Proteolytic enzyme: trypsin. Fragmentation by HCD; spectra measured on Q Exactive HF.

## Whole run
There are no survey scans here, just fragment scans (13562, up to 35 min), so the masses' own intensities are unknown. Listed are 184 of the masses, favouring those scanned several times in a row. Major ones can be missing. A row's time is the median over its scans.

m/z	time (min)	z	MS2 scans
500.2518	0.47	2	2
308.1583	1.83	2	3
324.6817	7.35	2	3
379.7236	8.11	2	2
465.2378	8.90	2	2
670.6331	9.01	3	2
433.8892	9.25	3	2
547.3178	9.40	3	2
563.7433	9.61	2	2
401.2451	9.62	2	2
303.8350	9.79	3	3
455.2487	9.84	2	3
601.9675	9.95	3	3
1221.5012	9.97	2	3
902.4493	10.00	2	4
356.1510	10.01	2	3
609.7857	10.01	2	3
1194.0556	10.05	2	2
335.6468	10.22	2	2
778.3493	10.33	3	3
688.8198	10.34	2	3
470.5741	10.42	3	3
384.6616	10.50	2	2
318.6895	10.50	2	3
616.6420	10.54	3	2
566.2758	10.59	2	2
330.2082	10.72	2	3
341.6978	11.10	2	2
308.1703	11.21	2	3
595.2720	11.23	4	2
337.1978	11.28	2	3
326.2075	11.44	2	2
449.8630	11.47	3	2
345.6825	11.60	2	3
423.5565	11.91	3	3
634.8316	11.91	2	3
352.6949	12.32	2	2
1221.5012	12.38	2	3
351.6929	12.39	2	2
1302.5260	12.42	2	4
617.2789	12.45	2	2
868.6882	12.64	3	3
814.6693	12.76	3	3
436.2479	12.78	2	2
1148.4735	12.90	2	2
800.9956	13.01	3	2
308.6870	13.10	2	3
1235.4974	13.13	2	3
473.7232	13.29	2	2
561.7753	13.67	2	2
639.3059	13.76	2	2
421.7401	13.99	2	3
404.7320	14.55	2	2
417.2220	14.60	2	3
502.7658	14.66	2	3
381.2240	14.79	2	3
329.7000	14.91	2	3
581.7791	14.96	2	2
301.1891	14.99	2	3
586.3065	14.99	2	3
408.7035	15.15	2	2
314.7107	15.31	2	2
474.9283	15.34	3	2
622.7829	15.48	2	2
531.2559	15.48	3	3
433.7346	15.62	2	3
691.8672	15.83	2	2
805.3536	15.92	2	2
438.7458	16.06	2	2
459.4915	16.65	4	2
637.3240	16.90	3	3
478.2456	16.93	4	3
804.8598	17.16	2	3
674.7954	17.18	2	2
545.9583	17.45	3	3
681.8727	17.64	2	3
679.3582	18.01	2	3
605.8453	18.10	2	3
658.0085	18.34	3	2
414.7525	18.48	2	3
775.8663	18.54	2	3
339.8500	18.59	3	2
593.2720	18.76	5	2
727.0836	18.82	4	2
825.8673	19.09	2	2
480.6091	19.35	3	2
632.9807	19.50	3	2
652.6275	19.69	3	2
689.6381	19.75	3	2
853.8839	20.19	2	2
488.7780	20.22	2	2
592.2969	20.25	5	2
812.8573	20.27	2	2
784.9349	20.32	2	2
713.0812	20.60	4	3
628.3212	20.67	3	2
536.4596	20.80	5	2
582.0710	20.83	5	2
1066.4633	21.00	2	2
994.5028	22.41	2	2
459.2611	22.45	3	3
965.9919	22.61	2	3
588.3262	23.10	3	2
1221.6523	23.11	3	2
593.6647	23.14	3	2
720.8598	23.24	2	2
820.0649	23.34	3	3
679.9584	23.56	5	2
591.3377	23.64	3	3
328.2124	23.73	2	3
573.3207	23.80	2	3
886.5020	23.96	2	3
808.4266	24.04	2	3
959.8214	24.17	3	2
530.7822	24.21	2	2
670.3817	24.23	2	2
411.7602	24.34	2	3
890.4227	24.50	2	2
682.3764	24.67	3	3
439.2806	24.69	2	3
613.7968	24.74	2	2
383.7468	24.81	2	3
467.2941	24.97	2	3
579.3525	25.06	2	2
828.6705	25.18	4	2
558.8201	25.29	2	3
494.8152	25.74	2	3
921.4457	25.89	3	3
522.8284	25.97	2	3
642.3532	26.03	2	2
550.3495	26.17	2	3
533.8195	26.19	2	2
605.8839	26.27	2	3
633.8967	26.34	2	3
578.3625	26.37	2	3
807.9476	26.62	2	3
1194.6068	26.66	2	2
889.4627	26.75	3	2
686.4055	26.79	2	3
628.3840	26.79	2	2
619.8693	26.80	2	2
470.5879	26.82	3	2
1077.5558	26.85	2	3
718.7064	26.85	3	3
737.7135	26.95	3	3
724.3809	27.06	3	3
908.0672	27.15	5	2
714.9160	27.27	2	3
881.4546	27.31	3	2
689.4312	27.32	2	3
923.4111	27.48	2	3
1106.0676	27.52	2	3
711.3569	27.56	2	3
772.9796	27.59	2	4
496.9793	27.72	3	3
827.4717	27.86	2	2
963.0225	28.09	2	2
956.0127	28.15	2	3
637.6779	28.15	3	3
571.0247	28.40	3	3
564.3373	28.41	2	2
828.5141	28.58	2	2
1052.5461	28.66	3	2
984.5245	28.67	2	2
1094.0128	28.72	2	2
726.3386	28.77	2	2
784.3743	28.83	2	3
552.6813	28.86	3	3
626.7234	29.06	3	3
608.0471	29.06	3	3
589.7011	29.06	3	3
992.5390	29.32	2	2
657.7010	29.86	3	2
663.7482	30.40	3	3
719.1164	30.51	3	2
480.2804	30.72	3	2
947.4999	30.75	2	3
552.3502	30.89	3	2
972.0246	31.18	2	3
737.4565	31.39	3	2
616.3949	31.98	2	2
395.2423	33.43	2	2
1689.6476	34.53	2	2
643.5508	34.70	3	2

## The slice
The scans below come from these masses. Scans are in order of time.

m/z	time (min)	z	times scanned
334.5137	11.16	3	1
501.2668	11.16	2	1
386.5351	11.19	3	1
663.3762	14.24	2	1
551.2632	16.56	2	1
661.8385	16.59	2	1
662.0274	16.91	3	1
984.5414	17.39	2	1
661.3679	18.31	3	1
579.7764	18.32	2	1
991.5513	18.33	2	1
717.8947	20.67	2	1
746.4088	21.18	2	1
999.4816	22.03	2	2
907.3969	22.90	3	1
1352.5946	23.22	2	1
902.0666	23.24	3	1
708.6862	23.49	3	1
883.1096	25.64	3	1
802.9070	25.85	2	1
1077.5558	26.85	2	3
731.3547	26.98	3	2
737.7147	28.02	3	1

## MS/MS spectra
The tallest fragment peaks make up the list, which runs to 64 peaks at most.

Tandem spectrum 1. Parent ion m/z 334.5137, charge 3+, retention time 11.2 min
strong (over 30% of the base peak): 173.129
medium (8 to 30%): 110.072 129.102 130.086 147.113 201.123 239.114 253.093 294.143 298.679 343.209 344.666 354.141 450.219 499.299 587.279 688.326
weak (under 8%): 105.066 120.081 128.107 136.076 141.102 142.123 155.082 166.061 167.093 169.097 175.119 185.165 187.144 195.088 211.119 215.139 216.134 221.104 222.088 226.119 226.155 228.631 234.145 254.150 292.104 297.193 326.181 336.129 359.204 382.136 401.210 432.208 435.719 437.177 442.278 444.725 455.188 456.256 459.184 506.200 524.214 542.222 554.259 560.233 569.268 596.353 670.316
Explained peaks: 147.113 [y1]; 234.145 [y2]; 450.219 [y4]; 587.279 [y5]; 294.143 [y5^2]; 688.326 [y6]; 344.666 [y6^2]; 401.210 [y7^2]; 444.725 [y8^2]; 201.123 [b2]; 129.102 [y1-H2O]; 130.086 [y1-NH3]; 216.134 [y2-H2O]; 432.208 [y4-H2O]; 569.268 [y5-H2O]; 670.316 [y6-H2O]; 435.719 [y8-H2O^2]; 173.129 [a2]; 187.144 [int IT-CO]; 211.119 [int TH-CO]; 215.139 [int IT]; 221.104 [int TH-H2O]; 239.114 [int TH]; 253.093 [int HD]; 336.129 [int THD-H2O]; 354.141 [int THD]; 455.188 [int THDT]; 110.072 [Imm-H]
Match: ISITHDTSK (99%)

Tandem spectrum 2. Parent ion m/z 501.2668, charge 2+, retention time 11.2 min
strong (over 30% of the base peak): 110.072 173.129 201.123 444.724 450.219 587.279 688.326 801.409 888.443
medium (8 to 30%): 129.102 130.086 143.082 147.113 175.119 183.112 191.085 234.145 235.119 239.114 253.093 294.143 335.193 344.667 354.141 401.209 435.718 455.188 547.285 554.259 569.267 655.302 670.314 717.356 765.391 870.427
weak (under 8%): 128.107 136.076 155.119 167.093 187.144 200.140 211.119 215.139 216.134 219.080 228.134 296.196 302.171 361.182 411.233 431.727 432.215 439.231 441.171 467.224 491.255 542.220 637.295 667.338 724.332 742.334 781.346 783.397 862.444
The same neutral mass as scan 1, at another charge and at about the same time. Recurring here: that scan's y2, y4, y5, y5^2, y6, y6^2, y7^2 and y8^2.
Explained peaks: 147.113 [y1]; 234.145 [y2]; 335.193 [y3]; 450.219 [y4]; 587.279 [y5]; 294.143 [y5^2]; 688.326 [y6]; 344.667 [y6^2]; 801.409 [y7]; 401.209 [y7^2]; 888.443 [y8]; 444.724 [y8^2]; 201.123 [b2]; 667.338 [b6]; 129.102 [y1-H2O]; 130.086 [y1-NH3]; 216.134 [y2-H2O]; 569.267 [y5-H2O]; 670.314 [y6-H2O]; 783.397 [y7-H2O]; 870.427 [y8-H2O]; 435.718 [y8-H2O^2]; 183.112 [b2-H2O]; 296.196 [b3-H2O]; 173.129 [a2]; 187.144 [int IT-CO]; 211.119 [int TH-CO]; 215.139 [int IT]; 239.114 [int TH]; 253.093 [int HD]; 302.171 [int SIT]; 354.141 [int THD]; 439.231 [int SITH]; 441.171 [int HDTS]; 455.188 [int THDT]; 467.224 [int ITHD]; 110.072 [Imm-H]
Match: ISITHDTSK (99%)

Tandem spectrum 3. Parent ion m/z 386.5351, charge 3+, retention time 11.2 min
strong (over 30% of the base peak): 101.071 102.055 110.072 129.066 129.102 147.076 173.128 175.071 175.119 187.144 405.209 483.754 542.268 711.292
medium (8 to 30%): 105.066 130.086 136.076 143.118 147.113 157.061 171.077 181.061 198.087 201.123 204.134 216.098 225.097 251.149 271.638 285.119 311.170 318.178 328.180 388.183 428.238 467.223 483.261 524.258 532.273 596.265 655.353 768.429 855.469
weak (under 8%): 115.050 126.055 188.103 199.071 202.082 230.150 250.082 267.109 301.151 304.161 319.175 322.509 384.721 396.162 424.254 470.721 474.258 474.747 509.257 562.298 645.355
Explained peaks: 147.113 [y1]; 204.134 [y2]; 318.178 [y3]; 405.209 [y4]; 542.268 [y5]; 271.638 [y5^2]; 655.353 [y6]; 328.180 [y6^2]; 768.429 [y7]; 384.721 [y7^2]; 855.469 [y8]; 428.238 [y8^2]; 175.071 [b2]; 129.102 [y1-H2O]; 130.086 [y1-NH3]; 301.151 [y3-NH3]; 388.183 [y4-NH3]; 524.258 [y5-H2O]; 319.175 [y6-H2O^2]; 483.261 [y9-H2O^2]; 483.754 [y9-NH3^2]; 157.061 [b2-H2O]; 285.119 [b3-H2O]; 147.076 [a2]; 173.128 [int SL-CO]; 188.103 [int SQ-CO]; 198.087 [int SQ-H2O]; 201.123 [int SL]; 202.082 [int SN]; 216.098 [int SQ]; 225.097 [int HS]; 251.149 [int LH]; 396.162 [int HSNG]; 101.071 [Imm-Q]; 110.072 [Imm-H]
Match: SSQSLLHSNGK (99%)

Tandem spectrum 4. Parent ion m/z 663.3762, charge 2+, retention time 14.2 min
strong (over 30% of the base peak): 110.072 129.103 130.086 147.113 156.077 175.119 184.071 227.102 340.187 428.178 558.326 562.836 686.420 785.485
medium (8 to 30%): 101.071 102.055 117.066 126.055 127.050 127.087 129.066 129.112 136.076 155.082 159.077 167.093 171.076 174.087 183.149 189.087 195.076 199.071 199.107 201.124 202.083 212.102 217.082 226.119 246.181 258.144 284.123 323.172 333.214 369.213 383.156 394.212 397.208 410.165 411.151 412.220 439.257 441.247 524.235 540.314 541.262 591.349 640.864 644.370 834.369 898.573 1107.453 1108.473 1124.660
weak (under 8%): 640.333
Explained peaks: 147.113 [y1]; 246.181 [y2]; 333.214 [y3]; 558.326 [y6]; 686.420 [y7]; 785.485 [y8]; 898.573 [y9]; 1124.660 [y11]; 562.836 [y11^2]; 591.349 [y12^2]; 202.083 [b2]; 428.178 [b4]; 541.262 [b5]; 640.333 [b6]; 129.103 [y1-H2O]; 130.086 [y1-NH3]; 540.314 [y6-H2O]; 184.071 [b2-H2O]; 410.165 [b4-H2O]; 117.066 [a1]; 174.087 [a2]; 101.071 [int GA-CO]; 127.087 [int GP-CO]; 129.066 [int GA]; 155.082 [int GP]; 159.077 [int AS]; 199.107 [int PE-CO]; 226.119 [int PGA]; 227.102 [int PE]; 258.144 [int ASV]; 284.123 [int GPE]; 340.187 [int PEL]; 397.208 [int GPEL]; 412.220 [int PGASV]; 439.257 [int PELV]; 102.055 [Imm-E]
Match: (cam)-SGPELVKPGASVK (80%)

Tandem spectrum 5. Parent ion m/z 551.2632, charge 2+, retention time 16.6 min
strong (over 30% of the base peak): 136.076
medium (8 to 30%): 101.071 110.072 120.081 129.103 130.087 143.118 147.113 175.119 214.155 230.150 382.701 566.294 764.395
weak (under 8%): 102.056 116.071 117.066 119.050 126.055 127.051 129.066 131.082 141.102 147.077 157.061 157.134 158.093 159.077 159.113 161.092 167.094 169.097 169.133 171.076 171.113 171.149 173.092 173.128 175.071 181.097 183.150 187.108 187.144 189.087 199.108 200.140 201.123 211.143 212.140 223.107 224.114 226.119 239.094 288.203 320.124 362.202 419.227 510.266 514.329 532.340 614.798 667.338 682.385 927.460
Explained peaks: 147.113 [y1]; 362.202 [y4]; 419.227 [y5]; 566.294 [y6]; 667.338 [y7]; 764.395 [y8]; 382.701 [y8^2]; 927.460 [y9]; 175.071 [b2]; 129.103 [y1-H2O]; 130.087 [y1-NH3]; 230.150 [y2-H2O]; 157.061 [b2-H2O]; 320.124 [b3-H2O]; 147.077 [a2]; 131.082 [int GT-CO]; 159.077 [int GT]; 171.113 [int PT-CO]; 181.097 [int PT-H2O]; 199.108 [int PT]; 120.081 [Imm-F]; 136.076 [Imm-Y]
Match: SSYPTFGGGTK (99%)

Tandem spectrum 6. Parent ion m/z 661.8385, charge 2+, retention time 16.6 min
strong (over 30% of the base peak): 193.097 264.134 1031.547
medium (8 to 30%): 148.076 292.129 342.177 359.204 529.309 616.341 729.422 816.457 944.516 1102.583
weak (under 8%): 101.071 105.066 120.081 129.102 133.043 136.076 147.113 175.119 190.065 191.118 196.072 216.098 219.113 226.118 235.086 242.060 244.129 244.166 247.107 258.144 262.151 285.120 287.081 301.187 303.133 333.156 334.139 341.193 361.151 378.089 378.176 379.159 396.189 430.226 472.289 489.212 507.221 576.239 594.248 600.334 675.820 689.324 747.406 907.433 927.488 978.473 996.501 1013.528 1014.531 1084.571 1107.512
Explained peaks: 175.119 [y1]; 262.151 [y2]; 359.204 [y3]; 472.289 [y4]; 529.309 [y5]; 616.341 [y6]; 729.422 [y7]; 816.457 [y8]; 944.516 [y9]; 1031.547 [y10]; 1102.583 [y11]; 292.129 [b2]; 379.159 [b3]; 507.221 [b4]; 594.248 [b5]; 341.193 [y3-H2O]; 342.177 [y3-NH3]; 927.488 [y9-NH3]; 1013.528 [y10-H2O]; 1084.571 [y11-H2O]; 361.151 [b3-H2O]; 489.212 [b4-H2O]; 576.239 [b5-H2O]; 689.324 [b6-H2O]; 193.097 [a1]; 264.134 [a2]; 216.098 [int SQ]; 258.144 [int ISG]; 101.071 [Imm-Q]; 136.076 [Imm-Y]
Match: (cam)-YASQSISGIPSR (75%)

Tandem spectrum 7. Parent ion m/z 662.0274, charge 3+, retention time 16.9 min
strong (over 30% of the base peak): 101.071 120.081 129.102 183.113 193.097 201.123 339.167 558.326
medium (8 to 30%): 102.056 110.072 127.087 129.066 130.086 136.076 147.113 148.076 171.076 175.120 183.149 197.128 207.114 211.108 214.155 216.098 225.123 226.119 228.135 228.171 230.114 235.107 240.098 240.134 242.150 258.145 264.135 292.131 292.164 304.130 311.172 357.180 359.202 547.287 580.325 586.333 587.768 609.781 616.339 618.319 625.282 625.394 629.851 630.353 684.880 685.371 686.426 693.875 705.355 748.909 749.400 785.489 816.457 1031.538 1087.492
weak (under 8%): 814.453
Explained peaks: -
Match: no reliable match

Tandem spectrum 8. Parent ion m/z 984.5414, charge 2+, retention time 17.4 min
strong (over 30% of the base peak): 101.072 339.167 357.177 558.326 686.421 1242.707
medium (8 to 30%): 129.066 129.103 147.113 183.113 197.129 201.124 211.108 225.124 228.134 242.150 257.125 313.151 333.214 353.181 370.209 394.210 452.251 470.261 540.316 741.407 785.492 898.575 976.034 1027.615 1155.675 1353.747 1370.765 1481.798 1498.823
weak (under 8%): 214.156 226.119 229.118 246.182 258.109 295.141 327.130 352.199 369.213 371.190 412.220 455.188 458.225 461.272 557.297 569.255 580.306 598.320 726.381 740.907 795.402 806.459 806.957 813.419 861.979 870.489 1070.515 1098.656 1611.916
Explained peaks: 147.113 [y1]; 246.182 [y2]; 333.214 [y3]; 461.272 [y5]; 558.326 [y6]; 686.421 [y7]; 785.492 [y8]; 898.575 [y9]; 1027.615 [y10]; 1098.656 [y11]; 1155.675 [y12]; 1242.707 [y13]; 1370.765 [y14]; 1498.823 [y15]; 1611.916 [y16]; 806.459 [y16^2]; 870.489 [y17^2]; 229.118 [b2]; 357.177 [b3]; 470.261 [b4]; 598.320 [b5]; 726.381 [b6]; 813.419 [b7]; 1070.515 [b10]; 129.103 [y1-H2O]; 540.316 [y6-H2O]; 1353.747 [y14-NH3]; 1481.798 [y15-NH3]; 740.907 [y15-H2O^2]; 741.407 [y15-NH3^2]; 861.979 [y17-NH3^2]; 211.108 [b2-H2O]; 339.167 [b3-H2O]; 452.251 [b4-H2O]; 580.306 [b5-H2O]; 795.402 [b7-H2O]; 201.124 [a2]; 976.034 [precursor-NH3^2]; 129.066 [int GA]; 214.156 [int QL-CO]; 226.119 [int PGA]; 228.134 [int VQ]; 242.150 [int QL]; 257.125 [int QQ]; 258.109 [int GAE]; 313.151 [int PGAS]; 370.209 [int QLQ]; 412.220 [int PGASV]; 101.072 [Imm-Q]; 806.957 [y16^2+i]
Match: EVQLQQSGAELVKPGASVK (99%)

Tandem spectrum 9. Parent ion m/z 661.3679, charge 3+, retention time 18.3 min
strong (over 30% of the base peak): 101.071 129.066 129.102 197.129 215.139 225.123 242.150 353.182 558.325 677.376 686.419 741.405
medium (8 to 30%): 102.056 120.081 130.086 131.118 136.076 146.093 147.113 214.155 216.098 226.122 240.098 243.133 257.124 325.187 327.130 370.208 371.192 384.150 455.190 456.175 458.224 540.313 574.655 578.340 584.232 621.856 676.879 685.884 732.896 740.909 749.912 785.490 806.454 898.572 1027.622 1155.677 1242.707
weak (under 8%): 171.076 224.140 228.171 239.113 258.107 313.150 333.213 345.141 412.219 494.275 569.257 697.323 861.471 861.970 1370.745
Compared with scan 8, the neutral mass is about 14.01 Da heavier. Shared peaks include that scan's y6, y7, y8, y9, y10, y12, y13 and y16^2. Moved by the same mass: that scan's b2 to 243.133, b3 to 371.192.
Explained peaks: 147.113 [y1]; 333.213 [y3]; 558.325 [y6]; 686.419 [y7]; 785.490 [y8]; 898.572 [y9]; 1027.622 [y10]; 1155.677 [y12]; 578.340 [y12^2]; 1242.707 [y13]; 621.856 [y13^2]; 685.884 [y14^2]; 749.912 [y15^2]; 806.454 [y16^2]; 243.133 [b2]; 371.192 [b3]; 129.102 [y1-H2O]; 130.086 [y1-NH3]; 228.171 [y2-H2O]; 540.313 [y6-H2O]; 676.879 [y14-H2O^2]; 677.376 [y14-NH3^2]; 740.909 [y15-H2O^2]; 741.405 [y15-NH3^2]; 861.471 [y17-H2O^2]; 861.970 [y17-NH3^2]; 225.123 [b2-H2O]; 353.182 [b3-H2O]; 215.139 [a2]; 129.066 [int GA]; 214.155 [int QL-CO]; 216.098 [int QS]; 240.098 [int GAE-H2O]; 242.150 [int QL]; 257.124 [int QQ]; 258.107 [int GAE]; 313.150 [int PGAS]; 345.141 [int SGAE]; 370.208 [int QLQ]; 412.219 [int PGASV]; 101.071 [Imm-Q]; 102.056 [Imm-E]
Match: E(me)VQLQQSGAELVKPGASVK (90%)

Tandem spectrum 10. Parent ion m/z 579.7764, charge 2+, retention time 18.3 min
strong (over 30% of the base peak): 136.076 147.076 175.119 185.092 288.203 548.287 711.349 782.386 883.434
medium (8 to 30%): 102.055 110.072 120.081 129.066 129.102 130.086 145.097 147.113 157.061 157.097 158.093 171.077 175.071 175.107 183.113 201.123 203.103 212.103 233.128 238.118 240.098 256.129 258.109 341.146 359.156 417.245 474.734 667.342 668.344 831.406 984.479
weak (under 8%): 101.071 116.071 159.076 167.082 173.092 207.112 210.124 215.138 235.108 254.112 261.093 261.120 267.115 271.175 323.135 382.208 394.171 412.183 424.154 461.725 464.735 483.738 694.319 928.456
Explained peaks: 175.119 [y1]; 288.203 [y2]; 417.245 [y3]; 548.287 [y4]; 711.349 [y5]; 782.386 [y6]; 883.434 [y7]; 984.479 [y8]; 175.071 [b2]; 158.093 [y1-NH3]; 271.175 [y2-NH3]; 694.319 [y5-NH3]; 483.738 [y8-H2O^2]; 157.061 [b2-H2O]; 258.109 [b3-H2O]; 359.156 [b4-H2O]; 147.076 [a2]; 145.097 [int TA-CO]; 173.092 [int TA]; 175.107 [int TT-CO]; 185.092 [int TT-H2O]; 203.103 [int TT]; 207.112 [int AY-CO]; 235.108 [int AY]; 424.154 [int YME]; 102.055 [Imm-E]; 136.076 [Imm-Y]
Match: SSTTAYMELR (99%)

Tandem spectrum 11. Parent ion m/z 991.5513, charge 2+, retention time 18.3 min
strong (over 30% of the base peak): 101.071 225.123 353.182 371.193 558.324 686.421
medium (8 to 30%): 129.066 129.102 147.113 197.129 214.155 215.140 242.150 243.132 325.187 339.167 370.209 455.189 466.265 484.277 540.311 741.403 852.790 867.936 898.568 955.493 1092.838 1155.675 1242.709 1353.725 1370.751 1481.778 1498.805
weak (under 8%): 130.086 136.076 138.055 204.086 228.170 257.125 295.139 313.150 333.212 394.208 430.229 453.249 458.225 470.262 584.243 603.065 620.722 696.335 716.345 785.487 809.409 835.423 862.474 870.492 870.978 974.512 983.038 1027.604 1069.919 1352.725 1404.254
Same neutral mass as scan 9, at another charge and at about the same time. The peaks in common include scan 9's y3, y6, y7, y8, y9, y10, y12 and y13.
Explained peaks: 147.113 [y1]; 333.212 [y3]; 558.324 [y6]; 686.421 [y7]; 785.487 [y8]; 898.568 [y9]; 1027.604 [y10]; 1155.675 [y12]; 1242.709 [y13]; 1370.751 [y14]; 1498.805 [y15]; 870.492 [y17^2]; 243.132 [b2]; 371.193 [b3]; 484.277 [b4]; 955.493 [b9]; 129.102 [y1-H2O]; 130.086 [y1-NH3]; 228.170 [y2-H2O]; 540.311 [y6-H2O]; 1353.725 [y14-NH3]; 1481.778 [y15-NH3]; 741.403 [y15-NH3^2]; 225.123 [b2-H2O]; 353.182 [b3-H2O]; 466.265 [b4-H2O]; 809.409 [b7-H2O]; 215.140 [a2]; 983.038 [precursor-NH3^2]; 129.066 [int GA]; 214.155 [int QL-CO]; 242.150 [int QL]; 257.125 [int QQ]; 313.150 [int PGAS]; 370.209 [int QLQ]; 101.071 [Imm-Q]
Match: E(me)VQLQQSGAELVKPGASVK (90%)

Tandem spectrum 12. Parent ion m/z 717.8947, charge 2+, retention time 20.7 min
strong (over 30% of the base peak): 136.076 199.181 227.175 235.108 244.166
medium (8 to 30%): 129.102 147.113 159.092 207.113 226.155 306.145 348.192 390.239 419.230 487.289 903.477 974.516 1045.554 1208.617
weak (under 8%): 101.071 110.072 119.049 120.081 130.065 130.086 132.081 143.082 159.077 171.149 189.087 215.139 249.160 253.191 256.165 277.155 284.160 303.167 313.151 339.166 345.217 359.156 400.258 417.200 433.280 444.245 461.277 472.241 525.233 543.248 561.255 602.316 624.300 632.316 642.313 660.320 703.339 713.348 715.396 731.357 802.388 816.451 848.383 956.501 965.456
Explained peaks: 147.113 [y1]; 244.166 [y2]; 400.258 [y4]; 487.289 [y5]; 602.316 [y6]; 715.396 [y7]; 816.451 [y8]; 903.477 [y9]; 974.516 [y10]; 1045.554 [y11]; 1208.617 [y12]; 227.175 [b2]; 390.239 [b3]; 461.277 [b4]; 129.102 [y1-H2O]; 130.086 [y1-NH3]; 226.155 [y2-H2O]; 956.501 [y10-H2O]; 199.181 [a2]; 433.280 [a4]; 143.082 [int AA]; 159.077 [int AS]; 189.087 [int ST]; 207.113 [int YA-CO]; 215.139 [int TL]; 235.108 [int YA]; 249.160 [int IY-CO]; 277.155 [int IY]; 306.145 [int YAA]; 348.192 [int IYA]; 359.156 [int DSGV]; 417.200 [int STLD]; 419.230 [int IYAA]; 136.076 [Imm-Y]
Match: LIYAASTLDSGVPK (99%)

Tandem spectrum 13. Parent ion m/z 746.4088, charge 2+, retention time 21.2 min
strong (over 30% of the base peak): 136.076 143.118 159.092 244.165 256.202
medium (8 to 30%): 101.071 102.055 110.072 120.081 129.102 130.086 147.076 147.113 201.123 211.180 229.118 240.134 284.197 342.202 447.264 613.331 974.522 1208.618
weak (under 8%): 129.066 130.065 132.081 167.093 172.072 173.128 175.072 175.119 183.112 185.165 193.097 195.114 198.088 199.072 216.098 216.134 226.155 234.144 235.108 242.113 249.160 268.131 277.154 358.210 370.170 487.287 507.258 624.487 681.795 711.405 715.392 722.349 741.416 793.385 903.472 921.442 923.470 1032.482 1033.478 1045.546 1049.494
Against scan 12, this peptide measures about 57.03 Da heavier. The peaks in common include scan 12's y1, y2, y5, y7, y9, y10, y11 and y12. Shifted by that mass: scan 12's b2 to 284.197, b3 to 447.264.
Explained peaks: 147.113 [y1]; 244.165 [y2]; 487.287 [y5]; 715.392 [y7]; 358.210 [y7^2]; 903.472 [y9]; 974.522 [y10]; 1045.546 [y11]; 1208.618 [y12]; 284.197 [b2]; 447.264 [b3]; 129.102 [y1-H2O]; 130.086 [y1-NH3]; 226.155 [y2-H2O]; 143.118 [a1]; 256.202 [a2]; 201.123 [int LD-CO]; 229.118 [int LD]; 235.108 [int YA]; 249.160 [int IY-CO]; 277.154 [int IY]; 136.076 [Imm-Y]
Match: (cam)-LIYAASTLDSGVPK (70%)

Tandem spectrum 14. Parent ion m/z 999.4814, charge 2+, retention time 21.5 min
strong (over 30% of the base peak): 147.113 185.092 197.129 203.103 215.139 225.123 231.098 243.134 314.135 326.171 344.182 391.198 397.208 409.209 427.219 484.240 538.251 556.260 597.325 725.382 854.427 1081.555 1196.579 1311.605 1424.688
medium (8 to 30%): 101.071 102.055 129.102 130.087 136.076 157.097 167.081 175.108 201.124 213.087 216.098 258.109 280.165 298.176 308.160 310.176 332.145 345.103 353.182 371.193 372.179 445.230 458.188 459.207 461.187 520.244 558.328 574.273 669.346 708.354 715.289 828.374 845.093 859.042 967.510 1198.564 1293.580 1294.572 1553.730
Explained peaks: 147.113 [y1]; 310.176 [y2]; 397.208 [y3]; 484.240 [y4]; 597.325 [y5]; 725.382 [y6]; 854.427 [y7]; 967.510 [y8]; 1081.555 [y9]; 1196.579 [y10]; 1311.605 [y11]; 1424.688 [y12]; 1553.730 [y13]; 243.134 [b2]; 344.182 [b3]; 445.230 [b4]; 574.273 [b5]; 129.102 [y1-H2O]; 130.087 [y1-NH3]; 708.354 [y6-NH3]; 1294.572 [y11-NH3]; 225.123 [b2-H2O]; 326.171 [b3-H2O]; 427.219 [b4-H2O]; 556.260 [b5-H2O]; 669.346 [b6-H2O]; 102.055 [a1]; 215.139 [a2]; 175.108 [int TT-CO]; 185.092 [int TT-H2O]; 201.124 [int IS]; 203.103 [int TT]; 213.087 [int TE-H2O]; 231.098 [int TE]; 258.109 [int EQ]; 314.135 [int TTE-H2O]; 332.145 [int TTE]; 345.103 [int DS(fo)N]; 353.182 [int IEQ-H2O]; 371.193 [int IEQ]; 458.188 [int IDS(fo)N]; 459.207 [int TEID]; 101.071 [Imm-Q]; 136.076 [Imm-Y]
Match: ELTTEIDS(fo)NIEQISSYK (90%)

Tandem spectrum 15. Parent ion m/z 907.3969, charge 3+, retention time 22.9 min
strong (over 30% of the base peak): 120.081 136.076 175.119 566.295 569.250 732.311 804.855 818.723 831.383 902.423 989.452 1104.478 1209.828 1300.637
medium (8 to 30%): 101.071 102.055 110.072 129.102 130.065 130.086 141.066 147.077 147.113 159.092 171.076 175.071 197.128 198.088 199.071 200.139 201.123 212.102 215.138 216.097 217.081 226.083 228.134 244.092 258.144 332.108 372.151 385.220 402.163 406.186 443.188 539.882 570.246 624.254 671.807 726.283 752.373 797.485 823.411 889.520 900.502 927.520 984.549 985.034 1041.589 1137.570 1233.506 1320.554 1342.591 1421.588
Explained peaks: 175.119 [y1]; 406.186 [y3]; 569.250 [y4]; 732.311 [y5]; 831.383 [y6]; 902.423 [y7]; 989.452 [y8]; 1104.478 [y9]; 1320.554 [y11]; 1421.588 [y12]; 175.071 [b2]; 244.092 [b3-H2O]; 726.283 [b7-H2O]; 147.077 [a2]; 258.144 [int SAV]; 332.108 [int SED]; 101.071 [Imm-Q]; 102.055 [Imm-E]; 136.076 [Imm-Y]
Match: SSSTAYM(ox)QLNSLTSEDSAVYYC(cam)AR (99%)
Further peaks fit a co-eluting peptide: ASENIYSNLAWYQQK (2+), giving 147.113 [y1]; 402.163 [b4]; 566.295 [y4]; 752.373 [y5]; 823.411 [y6]; 1137.570 [y9]; 1300.637 [y10]

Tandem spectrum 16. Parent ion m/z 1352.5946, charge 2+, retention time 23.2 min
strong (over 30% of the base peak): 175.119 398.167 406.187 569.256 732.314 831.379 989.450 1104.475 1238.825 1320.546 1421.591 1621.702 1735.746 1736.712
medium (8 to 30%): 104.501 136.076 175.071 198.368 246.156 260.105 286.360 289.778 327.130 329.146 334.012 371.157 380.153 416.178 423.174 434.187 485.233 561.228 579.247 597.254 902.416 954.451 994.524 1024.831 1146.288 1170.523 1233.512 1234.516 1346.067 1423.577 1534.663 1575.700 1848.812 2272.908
Against scan 15, the neutral mass is about 15.99 Da lighter. The peaks in common include that scan's y4, y5, y6, y7, y8, y9, y11 and y12.
Explained peaks: 175.119 [y1]; 246.156 [y2]; 406.187 [y3]; 569.256 [y4]; 732.314 [y5]; 831.379 [y6]; 902.416 [y7]; 989.450 [y8]; 1104.475 [y9]; 1233.512 [y10]; 1320.546 [y11]; 1421.591 [y12]; 1534.663 [y13]; 1621.702 [y14]; 1735.746 [y15]; 1848.812 [y16]; 175.071 [b2]; 434.187 [b5]; 597.254 [b6]; 1170.523 [b11]; 416.178 [b5-H2O]; 579.247 [b6-H2O]; 260.105 [int MQ]; 136.076 [Imm-Y]; 1234.516 [y10+i]
Match: SSSTAYMQLNSLTSEDSAVYYC(cam)AR (99%)

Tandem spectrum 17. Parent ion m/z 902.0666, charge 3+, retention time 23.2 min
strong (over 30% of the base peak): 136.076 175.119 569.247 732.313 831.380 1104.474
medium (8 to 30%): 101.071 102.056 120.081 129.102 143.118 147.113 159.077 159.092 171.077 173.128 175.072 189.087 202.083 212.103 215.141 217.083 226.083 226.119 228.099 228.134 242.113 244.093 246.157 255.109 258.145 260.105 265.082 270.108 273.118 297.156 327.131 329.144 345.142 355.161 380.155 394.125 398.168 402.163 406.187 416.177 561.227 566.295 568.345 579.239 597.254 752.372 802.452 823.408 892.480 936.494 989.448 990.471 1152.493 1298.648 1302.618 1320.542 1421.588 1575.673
The same neutral mass as scan 16, at another charge and at about the same time. Shared peaks include scan 16's y3, y4, y5, y6, y8, y9, y11 and y12.
Explained peaks: 175.119 [y1]; 246.157 [y2]; 406.187 [y3]; 569.247 [y4]; 732.313 [y5]; 831.380 [y6]; 989.448 [y8]; 1104.474 [y9]; 1320.542 [y11]; 1421.588 [y12]; 175.072 [b2]; 597.254 [b6]; 244.093 [b3-H2O]; 345.142 [b4-H2O]; 416.177 [b5-H2O]; 579.239 [b6-H2O]; 1152.493 [b11-H2O]; 159.077 [int SA]; 171.077 [int ST-H2O]; 189.087 [int ST]; 202.083 [int NS]; 215.141 [int LT]; 217.083 [int SE]; 228.134 [int LN]; 258.145 [int SAV]; 260.105 [int MQ]; 101.071 [Imm-Q]; 102.056 [Imm-E]; 136.076 [Imm-Y]
Match: SSSTAYMQLNSLTSEDSAVYYC(cam)AR (99%)

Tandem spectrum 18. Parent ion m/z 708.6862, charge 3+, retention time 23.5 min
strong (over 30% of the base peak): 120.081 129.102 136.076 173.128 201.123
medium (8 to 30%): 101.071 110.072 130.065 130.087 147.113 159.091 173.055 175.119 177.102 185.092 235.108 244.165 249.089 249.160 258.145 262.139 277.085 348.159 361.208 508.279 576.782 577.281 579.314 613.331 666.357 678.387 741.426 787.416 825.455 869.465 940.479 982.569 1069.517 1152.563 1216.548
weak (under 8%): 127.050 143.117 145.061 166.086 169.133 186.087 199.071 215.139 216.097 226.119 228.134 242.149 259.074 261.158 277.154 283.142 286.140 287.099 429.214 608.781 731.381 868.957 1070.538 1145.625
Explained peaks: 147.113 [y1]; 244.165 [y2]; 613.331 [y6]; 741.426 [y7]; 982.569 [y9]; 1145.625 [y10]; 666.357 [y11^2]; 787.416 [y13^2]; 868.957 [y14^2]; 173.055 [b2]; 287.099 [b3]; 129.102 [y1-H2O]; 130.087 [y1-NH3]; 145.061 [a2]; 283.142 [int PGQ]; 429.214 [int LEW]; 101.071 [Imm-Q]; 136.076 [Imm-Y]; 159.091 [Imm-W]; 869.465 [y14^2+i]
Match: DGNTYLEWYLQKPGQSPK (99%)

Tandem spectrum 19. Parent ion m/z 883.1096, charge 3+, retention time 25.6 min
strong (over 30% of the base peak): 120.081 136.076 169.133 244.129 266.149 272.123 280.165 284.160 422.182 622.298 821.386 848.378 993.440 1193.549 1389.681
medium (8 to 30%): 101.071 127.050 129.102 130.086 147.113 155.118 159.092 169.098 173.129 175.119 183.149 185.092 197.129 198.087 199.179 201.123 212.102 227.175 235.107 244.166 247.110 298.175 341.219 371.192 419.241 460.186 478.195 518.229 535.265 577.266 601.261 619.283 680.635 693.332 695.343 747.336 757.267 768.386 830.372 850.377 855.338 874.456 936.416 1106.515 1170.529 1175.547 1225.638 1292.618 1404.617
Explained peaks: 175.119 [y1]; 422.182 [y3]; 535.265 [y4]; 622.298 [y5]; 693.332 [y6]; 821.386 [y7]; 936.416 [y8]; 993.440 [y9]; 1106.515 [y10]; 1193.549 [y11]; 1292.618 [y12]; 1389.681 [y13]; 695.343 [y13^2]; 272.123 [b2]; 371.192 [b3]; 518.229 [b4]; 619.283 [b5]; 747.336 [b6]; 848.378 [b7]; 1175.547 [y11-H2O]; 601.261 [b5-H2O]; 830.372 [b7-H2O]; 244.129 [a2]; 169.133 [int PV-CO]; 173.129 [int LS-CO]; 197.129 [int PV]; 201.123 [int LS]; 247.110 [int VM(ox)]; 266.149 [int PVS-H2O]; 280.165 [int PLS-H2O]; 284.160 [int PVS]; 298.175 [int PLS]; 478.195 [int M(ox)TQT]; 101.071 [Imm-Q]
Match: (carb)-DIVM(ox)TQTPLSLPVSLGDQASISC(cam)R (85%)

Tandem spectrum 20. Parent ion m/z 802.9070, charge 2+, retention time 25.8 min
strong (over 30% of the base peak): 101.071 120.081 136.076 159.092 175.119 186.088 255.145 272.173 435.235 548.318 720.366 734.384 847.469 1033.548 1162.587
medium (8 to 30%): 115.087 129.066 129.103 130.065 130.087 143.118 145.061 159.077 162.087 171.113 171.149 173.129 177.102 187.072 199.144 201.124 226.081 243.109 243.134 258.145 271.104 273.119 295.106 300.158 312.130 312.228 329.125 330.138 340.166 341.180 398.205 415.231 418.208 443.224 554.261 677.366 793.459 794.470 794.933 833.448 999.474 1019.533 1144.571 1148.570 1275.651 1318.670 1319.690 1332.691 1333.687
Explained peaks: 175.119 [y1]; 272.173 [y2]; 435.235 [y3]; 548.318 [y4]; 677.366 [y5]; 734.384 [y6]; 847.469 [y7]; 1033.548 [y8]; 1162.587 [y9]; 1318.670 [y11]; 159.077 [b2]; 443.224 [b5]; 255.145 [y2-NH3]; 418.208 [y3-NH3]; 415.231 [y7-H2O^2]; 1144.571 [y9-H2O]; 554.261 [b6-H2O]; 143.118 [int IG-CO]; 171.113 [int IG]; 186.088 [int GQ]; 187.072 [int GE]; 243.109 [int GQG]; 243.134 [int EI]; 300.158 [int IGE]; 101.071 [Imm-Q]; 136.076 [Imm-Y]; 159.092 [Imm-W]
Match: TGQGVEWIGEIYPR (75%)

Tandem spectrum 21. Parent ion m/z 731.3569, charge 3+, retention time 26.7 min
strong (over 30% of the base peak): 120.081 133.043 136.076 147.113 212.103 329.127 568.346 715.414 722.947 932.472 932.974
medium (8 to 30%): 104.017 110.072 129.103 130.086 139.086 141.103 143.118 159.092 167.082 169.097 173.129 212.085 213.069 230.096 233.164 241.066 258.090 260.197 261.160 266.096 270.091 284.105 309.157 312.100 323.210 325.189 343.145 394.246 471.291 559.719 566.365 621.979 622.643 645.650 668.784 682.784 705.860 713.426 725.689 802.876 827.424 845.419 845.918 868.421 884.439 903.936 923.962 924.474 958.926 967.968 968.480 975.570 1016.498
Explained peaks: 147.113 [y1]; 260.197 [y2]; 471.291 [y4]; 568.346 [y5]; 715.414 [y6]; 975.570 [y8]; 932.472 [y17^2]; 621.979 [y17^3]; 258.090 [b2]; 329.127 [b3]; 129.103 [y1-H2O]; 130.086 [y1-NH3]; 923.962 [y17-NH3^2]; 133.043 [a1]; 230.096 [a2]; 725.689 [precursor-NH3^3]; 212.103 [int GGP]; 309.157 [int PPN]; 325.189 [int PNL]; 120.081 [Imm-F]; 932.974 [y17^2+i]
Match: C(cam)PAPNLEGGPSVFIFPPNIK and a calcium ion in place of two protons (+37.947 Da), position not fixed by the fragments (40%)

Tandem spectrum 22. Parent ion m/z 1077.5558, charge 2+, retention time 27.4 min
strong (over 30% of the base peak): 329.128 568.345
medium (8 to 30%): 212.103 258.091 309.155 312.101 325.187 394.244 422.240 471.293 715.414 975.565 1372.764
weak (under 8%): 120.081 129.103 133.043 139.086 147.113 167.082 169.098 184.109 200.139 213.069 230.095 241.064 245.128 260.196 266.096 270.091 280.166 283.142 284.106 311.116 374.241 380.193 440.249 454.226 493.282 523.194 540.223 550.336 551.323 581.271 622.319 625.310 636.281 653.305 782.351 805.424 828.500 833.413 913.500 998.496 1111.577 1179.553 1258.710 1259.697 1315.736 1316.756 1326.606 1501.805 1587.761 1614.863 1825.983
Explained peaks: 147.113 [y1]; 260.196 [y2]; 374.241 [y3]; 471.293 [y4]; 568.345 [y5]; 715.414 [y6]; 828.500 [y7]; 975.565 [y8]; 1258.710 [y11]; 1315.736 [y12]; 1372.764 [y13]; 1501.805 [y14]; 1825.983 [y17]; 913.500 [y17^2]; 258.091 [b2]; 329.128 [b3]; 540.223 [b5]; 653.305 [b6]; 782.351 [b7]; 1179.553 [b12]; 1326.606 [b13]; 129.103 [y1-H2O]; 551.323 [y5-NH3]; 311.116 [b3-H2O]; 523.194 [b5-NH3]; 636.281 [b6-NH3]; 133.043 [a1]; 230.095 [a2]; 625.310 [a6]; 169.098 [int PA]; 184.109 [int PN-CO]; 212.103 [int PN]; 245.128 [int FP]; 283.142 [int APN]; 309.155 [int PPN]; 325.187 [int PNL]; 380.193 [int PAPN]; 422.240 [int PPNI]; 454.226 [int PNLE]; 622.319 [int PAPNLE]; 120.081 [Imm-F]
Match: C(cam)PAPNLEGGPSVFIFPPNIK (99%)

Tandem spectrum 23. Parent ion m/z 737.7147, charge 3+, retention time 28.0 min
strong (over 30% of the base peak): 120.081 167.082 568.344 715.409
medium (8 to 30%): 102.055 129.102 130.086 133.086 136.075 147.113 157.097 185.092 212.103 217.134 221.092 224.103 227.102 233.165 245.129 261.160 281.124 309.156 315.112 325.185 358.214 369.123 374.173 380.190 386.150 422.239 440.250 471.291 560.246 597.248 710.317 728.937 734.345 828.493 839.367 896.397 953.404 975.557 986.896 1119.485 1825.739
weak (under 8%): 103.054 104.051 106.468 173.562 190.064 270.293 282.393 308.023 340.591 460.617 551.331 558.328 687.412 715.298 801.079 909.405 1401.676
Relative to scan 22, this peptide measures about 57.03 Da heavier. Recurring here: scan 22's y1, y4, y5, y6, y7 and y8. Moved by the same mass: scan 22's b2 to 315.112, b3 to 386.150, b5 to 597.248, b6 to 710.317, b7 to 839.367.
Explained peaks: 147.113 [y1]; 471.291 [y4]; 568.344 [y5]; 715.409 [y6]; 358.214 [y6^2]; 828.493 [y7]; 975.557 [y8]; 315.112 [b2]; 386.150 [b3]; 597.248 [b5]; 710.317 [b6]; 839.367 [b7]; 896.397 [b8]; 953.404 [b9]; 129.102 [y1-H2O]; 130.086 [y1-NH3]; 1119.485 [b11-H2O]; 190.064 [a1]; 157.097 [int PS-CO]; 167.082 [int PS-H2O]; 185.092 [int PS]; 212.103 [int PN]; 217.134 [int FP-CO]; 233.165 [int FI-CO]; 245.129 [int FP]; 261.160 [int FI]; 309.156 [int PPN]; 325.185 [int PNL]; 380.190 [int PAPN]; 422.239 [int PPNI]; 102.055 [Imm-E]; 120.081 [Imm-F]
Match: (cam)-C(cam)PAPNLEGGPSVFIFPPNIK (60%)

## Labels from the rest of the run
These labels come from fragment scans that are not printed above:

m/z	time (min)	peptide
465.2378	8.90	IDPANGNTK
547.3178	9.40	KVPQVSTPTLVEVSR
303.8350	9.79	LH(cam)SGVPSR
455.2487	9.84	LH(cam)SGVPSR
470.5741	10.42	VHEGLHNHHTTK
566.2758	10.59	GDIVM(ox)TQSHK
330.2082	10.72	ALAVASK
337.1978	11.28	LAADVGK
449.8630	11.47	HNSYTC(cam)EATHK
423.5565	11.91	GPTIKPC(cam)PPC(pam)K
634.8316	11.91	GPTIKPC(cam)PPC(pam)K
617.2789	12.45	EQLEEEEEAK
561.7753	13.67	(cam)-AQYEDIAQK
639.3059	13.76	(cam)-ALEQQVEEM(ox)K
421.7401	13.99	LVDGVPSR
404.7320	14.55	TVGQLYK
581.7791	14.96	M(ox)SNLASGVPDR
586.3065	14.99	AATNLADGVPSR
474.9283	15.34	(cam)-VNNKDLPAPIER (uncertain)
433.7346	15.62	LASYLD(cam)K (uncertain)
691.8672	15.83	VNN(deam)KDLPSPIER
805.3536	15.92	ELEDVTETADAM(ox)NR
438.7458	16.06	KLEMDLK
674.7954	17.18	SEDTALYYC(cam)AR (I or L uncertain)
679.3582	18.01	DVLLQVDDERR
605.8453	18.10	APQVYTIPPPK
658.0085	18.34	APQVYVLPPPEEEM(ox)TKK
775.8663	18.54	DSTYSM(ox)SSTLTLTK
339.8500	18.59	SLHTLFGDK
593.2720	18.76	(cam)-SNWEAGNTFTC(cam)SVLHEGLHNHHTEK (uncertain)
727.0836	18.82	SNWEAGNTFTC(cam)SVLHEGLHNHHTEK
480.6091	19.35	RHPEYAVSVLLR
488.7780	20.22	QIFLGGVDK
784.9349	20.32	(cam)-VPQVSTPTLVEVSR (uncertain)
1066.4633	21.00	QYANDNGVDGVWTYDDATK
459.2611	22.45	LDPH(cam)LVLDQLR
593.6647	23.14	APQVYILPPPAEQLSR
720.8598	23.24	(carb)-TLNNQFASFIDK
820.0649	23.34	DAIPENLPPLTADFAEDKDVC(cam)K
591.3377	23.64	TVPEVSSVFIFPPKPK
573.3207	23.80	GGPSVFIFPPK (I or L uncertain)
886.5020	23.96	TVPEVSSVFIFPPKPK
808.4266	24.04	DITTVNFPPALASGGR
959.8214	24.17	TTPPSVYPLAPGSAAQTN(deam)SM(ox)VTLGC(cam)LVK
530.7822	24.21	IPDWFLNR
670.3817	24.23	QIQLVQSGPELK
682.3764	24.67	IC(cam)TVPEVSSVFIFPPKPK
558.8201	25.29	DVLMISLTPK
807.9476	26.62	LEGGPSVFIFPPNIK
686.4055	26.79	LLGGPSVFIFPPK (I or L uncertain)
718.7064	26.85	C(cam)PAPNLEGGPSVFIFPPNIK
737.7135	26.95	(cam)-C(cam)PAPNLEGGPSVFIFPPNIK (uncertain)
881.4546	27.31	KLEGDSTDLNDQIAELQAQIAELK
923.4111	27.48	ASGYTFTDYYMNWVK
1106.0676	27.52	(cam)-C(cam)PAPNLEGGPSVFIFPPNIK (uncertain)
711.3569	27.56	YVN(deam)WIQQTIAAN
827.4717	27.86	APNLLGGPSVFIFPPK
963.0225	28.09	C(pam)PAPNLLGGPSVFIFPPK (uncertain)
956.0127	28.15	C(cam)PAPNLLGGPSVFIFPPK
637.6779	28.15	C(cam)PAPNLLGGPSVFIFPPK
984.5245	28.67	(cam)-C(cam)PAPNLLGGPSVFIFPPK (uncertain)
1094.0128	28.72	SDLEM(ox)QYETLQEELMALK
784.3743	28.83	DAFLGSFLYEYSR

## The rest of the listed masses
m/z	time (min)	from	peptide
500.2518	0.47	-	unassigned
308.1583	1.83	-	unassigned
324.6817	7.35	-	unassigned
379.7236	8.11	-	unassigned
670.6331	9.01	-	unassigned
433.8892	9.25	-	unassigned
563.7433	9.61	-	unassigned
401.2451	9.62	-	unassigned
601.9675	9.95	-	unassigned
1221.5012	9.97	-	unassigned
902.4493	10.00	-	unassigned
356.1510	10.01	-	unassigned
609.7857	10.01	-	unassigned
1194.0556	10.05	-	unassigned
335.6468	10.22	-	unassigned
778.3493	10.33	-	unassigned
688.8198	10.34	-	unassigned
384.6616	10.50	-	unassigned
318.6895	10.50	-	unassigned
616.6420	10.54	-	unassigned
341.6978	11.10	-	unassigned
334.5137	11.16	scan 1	ISITHDTSK
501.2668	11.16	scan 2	ISITHDTSK
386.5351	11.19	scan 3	SSQSLLHSNGK
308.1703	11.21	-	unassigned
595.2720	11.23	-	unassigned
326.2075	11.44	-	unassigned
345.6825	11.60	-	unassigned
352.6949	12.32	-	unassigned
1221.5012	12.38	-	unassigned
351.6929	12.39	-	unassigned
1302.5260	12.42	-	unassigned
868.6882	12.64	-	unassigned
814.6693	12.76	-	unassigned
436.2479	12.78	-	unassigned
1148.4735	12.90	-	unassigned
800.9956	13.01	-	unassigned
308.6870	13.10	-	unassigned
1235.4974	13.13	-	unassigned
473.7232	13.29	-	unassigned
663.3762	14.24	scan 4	(cam)-SGPELVKPGASVK (uncertain)
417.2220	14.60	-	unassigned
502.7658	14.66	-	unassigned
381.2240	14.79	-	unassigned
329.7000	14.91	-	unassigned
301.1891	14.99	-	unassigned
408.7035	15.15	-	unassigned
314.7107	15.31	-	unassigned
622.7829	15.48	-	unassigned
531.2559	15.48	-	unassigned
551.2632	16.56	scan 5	SSYPTFGGGTK
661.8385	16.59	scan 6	(cam)-YASQSISGIPSR (uncertain)
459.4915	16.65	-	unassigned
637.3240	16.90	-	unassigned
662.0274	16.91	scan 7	unassigned
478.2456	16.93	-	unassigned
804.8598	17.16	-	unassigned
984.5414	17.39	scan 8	EVQLQQSGAELVKPGASVK
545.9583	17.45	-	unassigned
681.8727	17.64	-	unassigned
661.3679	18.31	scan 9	E(me)VQLQQSGAELVKPGASVK
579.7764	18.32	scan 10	SSTTAYMELR
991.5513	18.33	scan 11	E(me)VQLQQSGAELVKPGASVK
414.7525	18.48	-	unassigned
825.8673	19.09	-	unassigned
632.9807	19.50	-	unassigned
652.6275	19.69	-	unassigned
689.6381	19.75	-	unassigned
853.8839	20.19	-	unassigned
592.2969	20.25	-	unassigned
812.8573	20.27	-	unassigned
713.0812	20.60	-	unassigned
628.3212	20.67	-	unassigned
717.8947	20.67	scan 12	LIYAASTLDSGVPK
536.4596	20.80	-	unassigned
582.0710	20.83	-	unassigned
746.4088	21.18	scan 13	(cam)-LIYAASTLDSGVPK (uncertain)
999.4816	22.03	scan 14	ELTTEIDS(fo)NIEQISSYK
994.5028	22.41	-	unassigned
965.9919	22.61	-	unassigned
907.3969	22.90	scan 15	SSSTAYM(ox)QLNSLTSEDSAVYYC(cam)AR
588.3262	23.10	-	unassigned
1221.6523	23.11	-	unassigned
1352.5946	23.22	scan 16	SSSTAYMQLNSLTSEDSAVYYC(cam)AR
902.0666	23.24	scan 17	SSSTAYMQLNSLTSEDSAVYYC(cam)AR
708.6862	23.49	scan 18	DGNTYLEWYLQKPGQSPK
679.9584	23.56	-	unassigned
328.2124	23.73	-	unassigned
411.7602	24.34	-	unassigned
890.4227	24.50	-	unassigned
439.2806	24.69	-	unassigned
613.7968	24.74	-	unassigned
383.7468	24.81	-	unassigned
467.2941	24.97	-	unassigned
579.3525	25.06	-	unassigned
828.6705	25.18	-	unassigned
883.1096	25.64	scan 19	(carb)-DIVM(ox)TQTPLSLPVSLGDQASISC(cam)R
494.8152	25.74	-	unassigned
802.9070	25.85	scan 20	TGQGVEWIGEIYPR (uncertain)
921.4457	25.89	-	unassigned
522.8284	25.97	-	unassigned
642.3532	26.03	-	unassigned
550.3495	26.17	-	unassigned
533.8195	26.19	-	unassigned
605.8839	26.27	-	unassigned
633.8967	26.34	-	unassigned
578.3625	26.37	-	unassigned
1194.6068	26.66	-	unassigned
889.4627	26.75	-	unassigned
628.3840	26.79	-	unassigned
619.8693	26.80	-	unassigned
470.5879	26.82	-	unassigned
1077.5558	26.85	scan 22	C(cam)PAPNLEGGPSVFIFPPNIK
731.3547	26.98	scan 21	C(cam)PAPNLEGGPSVFIFPPNIK with a calcium ion in place of two protons (+37.947 Da) (unlocalised) (only a guess)
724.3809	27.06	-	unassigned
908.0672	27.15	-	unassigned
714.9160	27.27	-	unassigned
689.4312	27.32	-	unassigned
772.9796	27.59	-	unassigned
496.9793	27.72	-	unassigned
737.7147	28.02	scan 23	(cam)-C(cam)PAPNLEGGPSVFIFPPNIK (uncertain)
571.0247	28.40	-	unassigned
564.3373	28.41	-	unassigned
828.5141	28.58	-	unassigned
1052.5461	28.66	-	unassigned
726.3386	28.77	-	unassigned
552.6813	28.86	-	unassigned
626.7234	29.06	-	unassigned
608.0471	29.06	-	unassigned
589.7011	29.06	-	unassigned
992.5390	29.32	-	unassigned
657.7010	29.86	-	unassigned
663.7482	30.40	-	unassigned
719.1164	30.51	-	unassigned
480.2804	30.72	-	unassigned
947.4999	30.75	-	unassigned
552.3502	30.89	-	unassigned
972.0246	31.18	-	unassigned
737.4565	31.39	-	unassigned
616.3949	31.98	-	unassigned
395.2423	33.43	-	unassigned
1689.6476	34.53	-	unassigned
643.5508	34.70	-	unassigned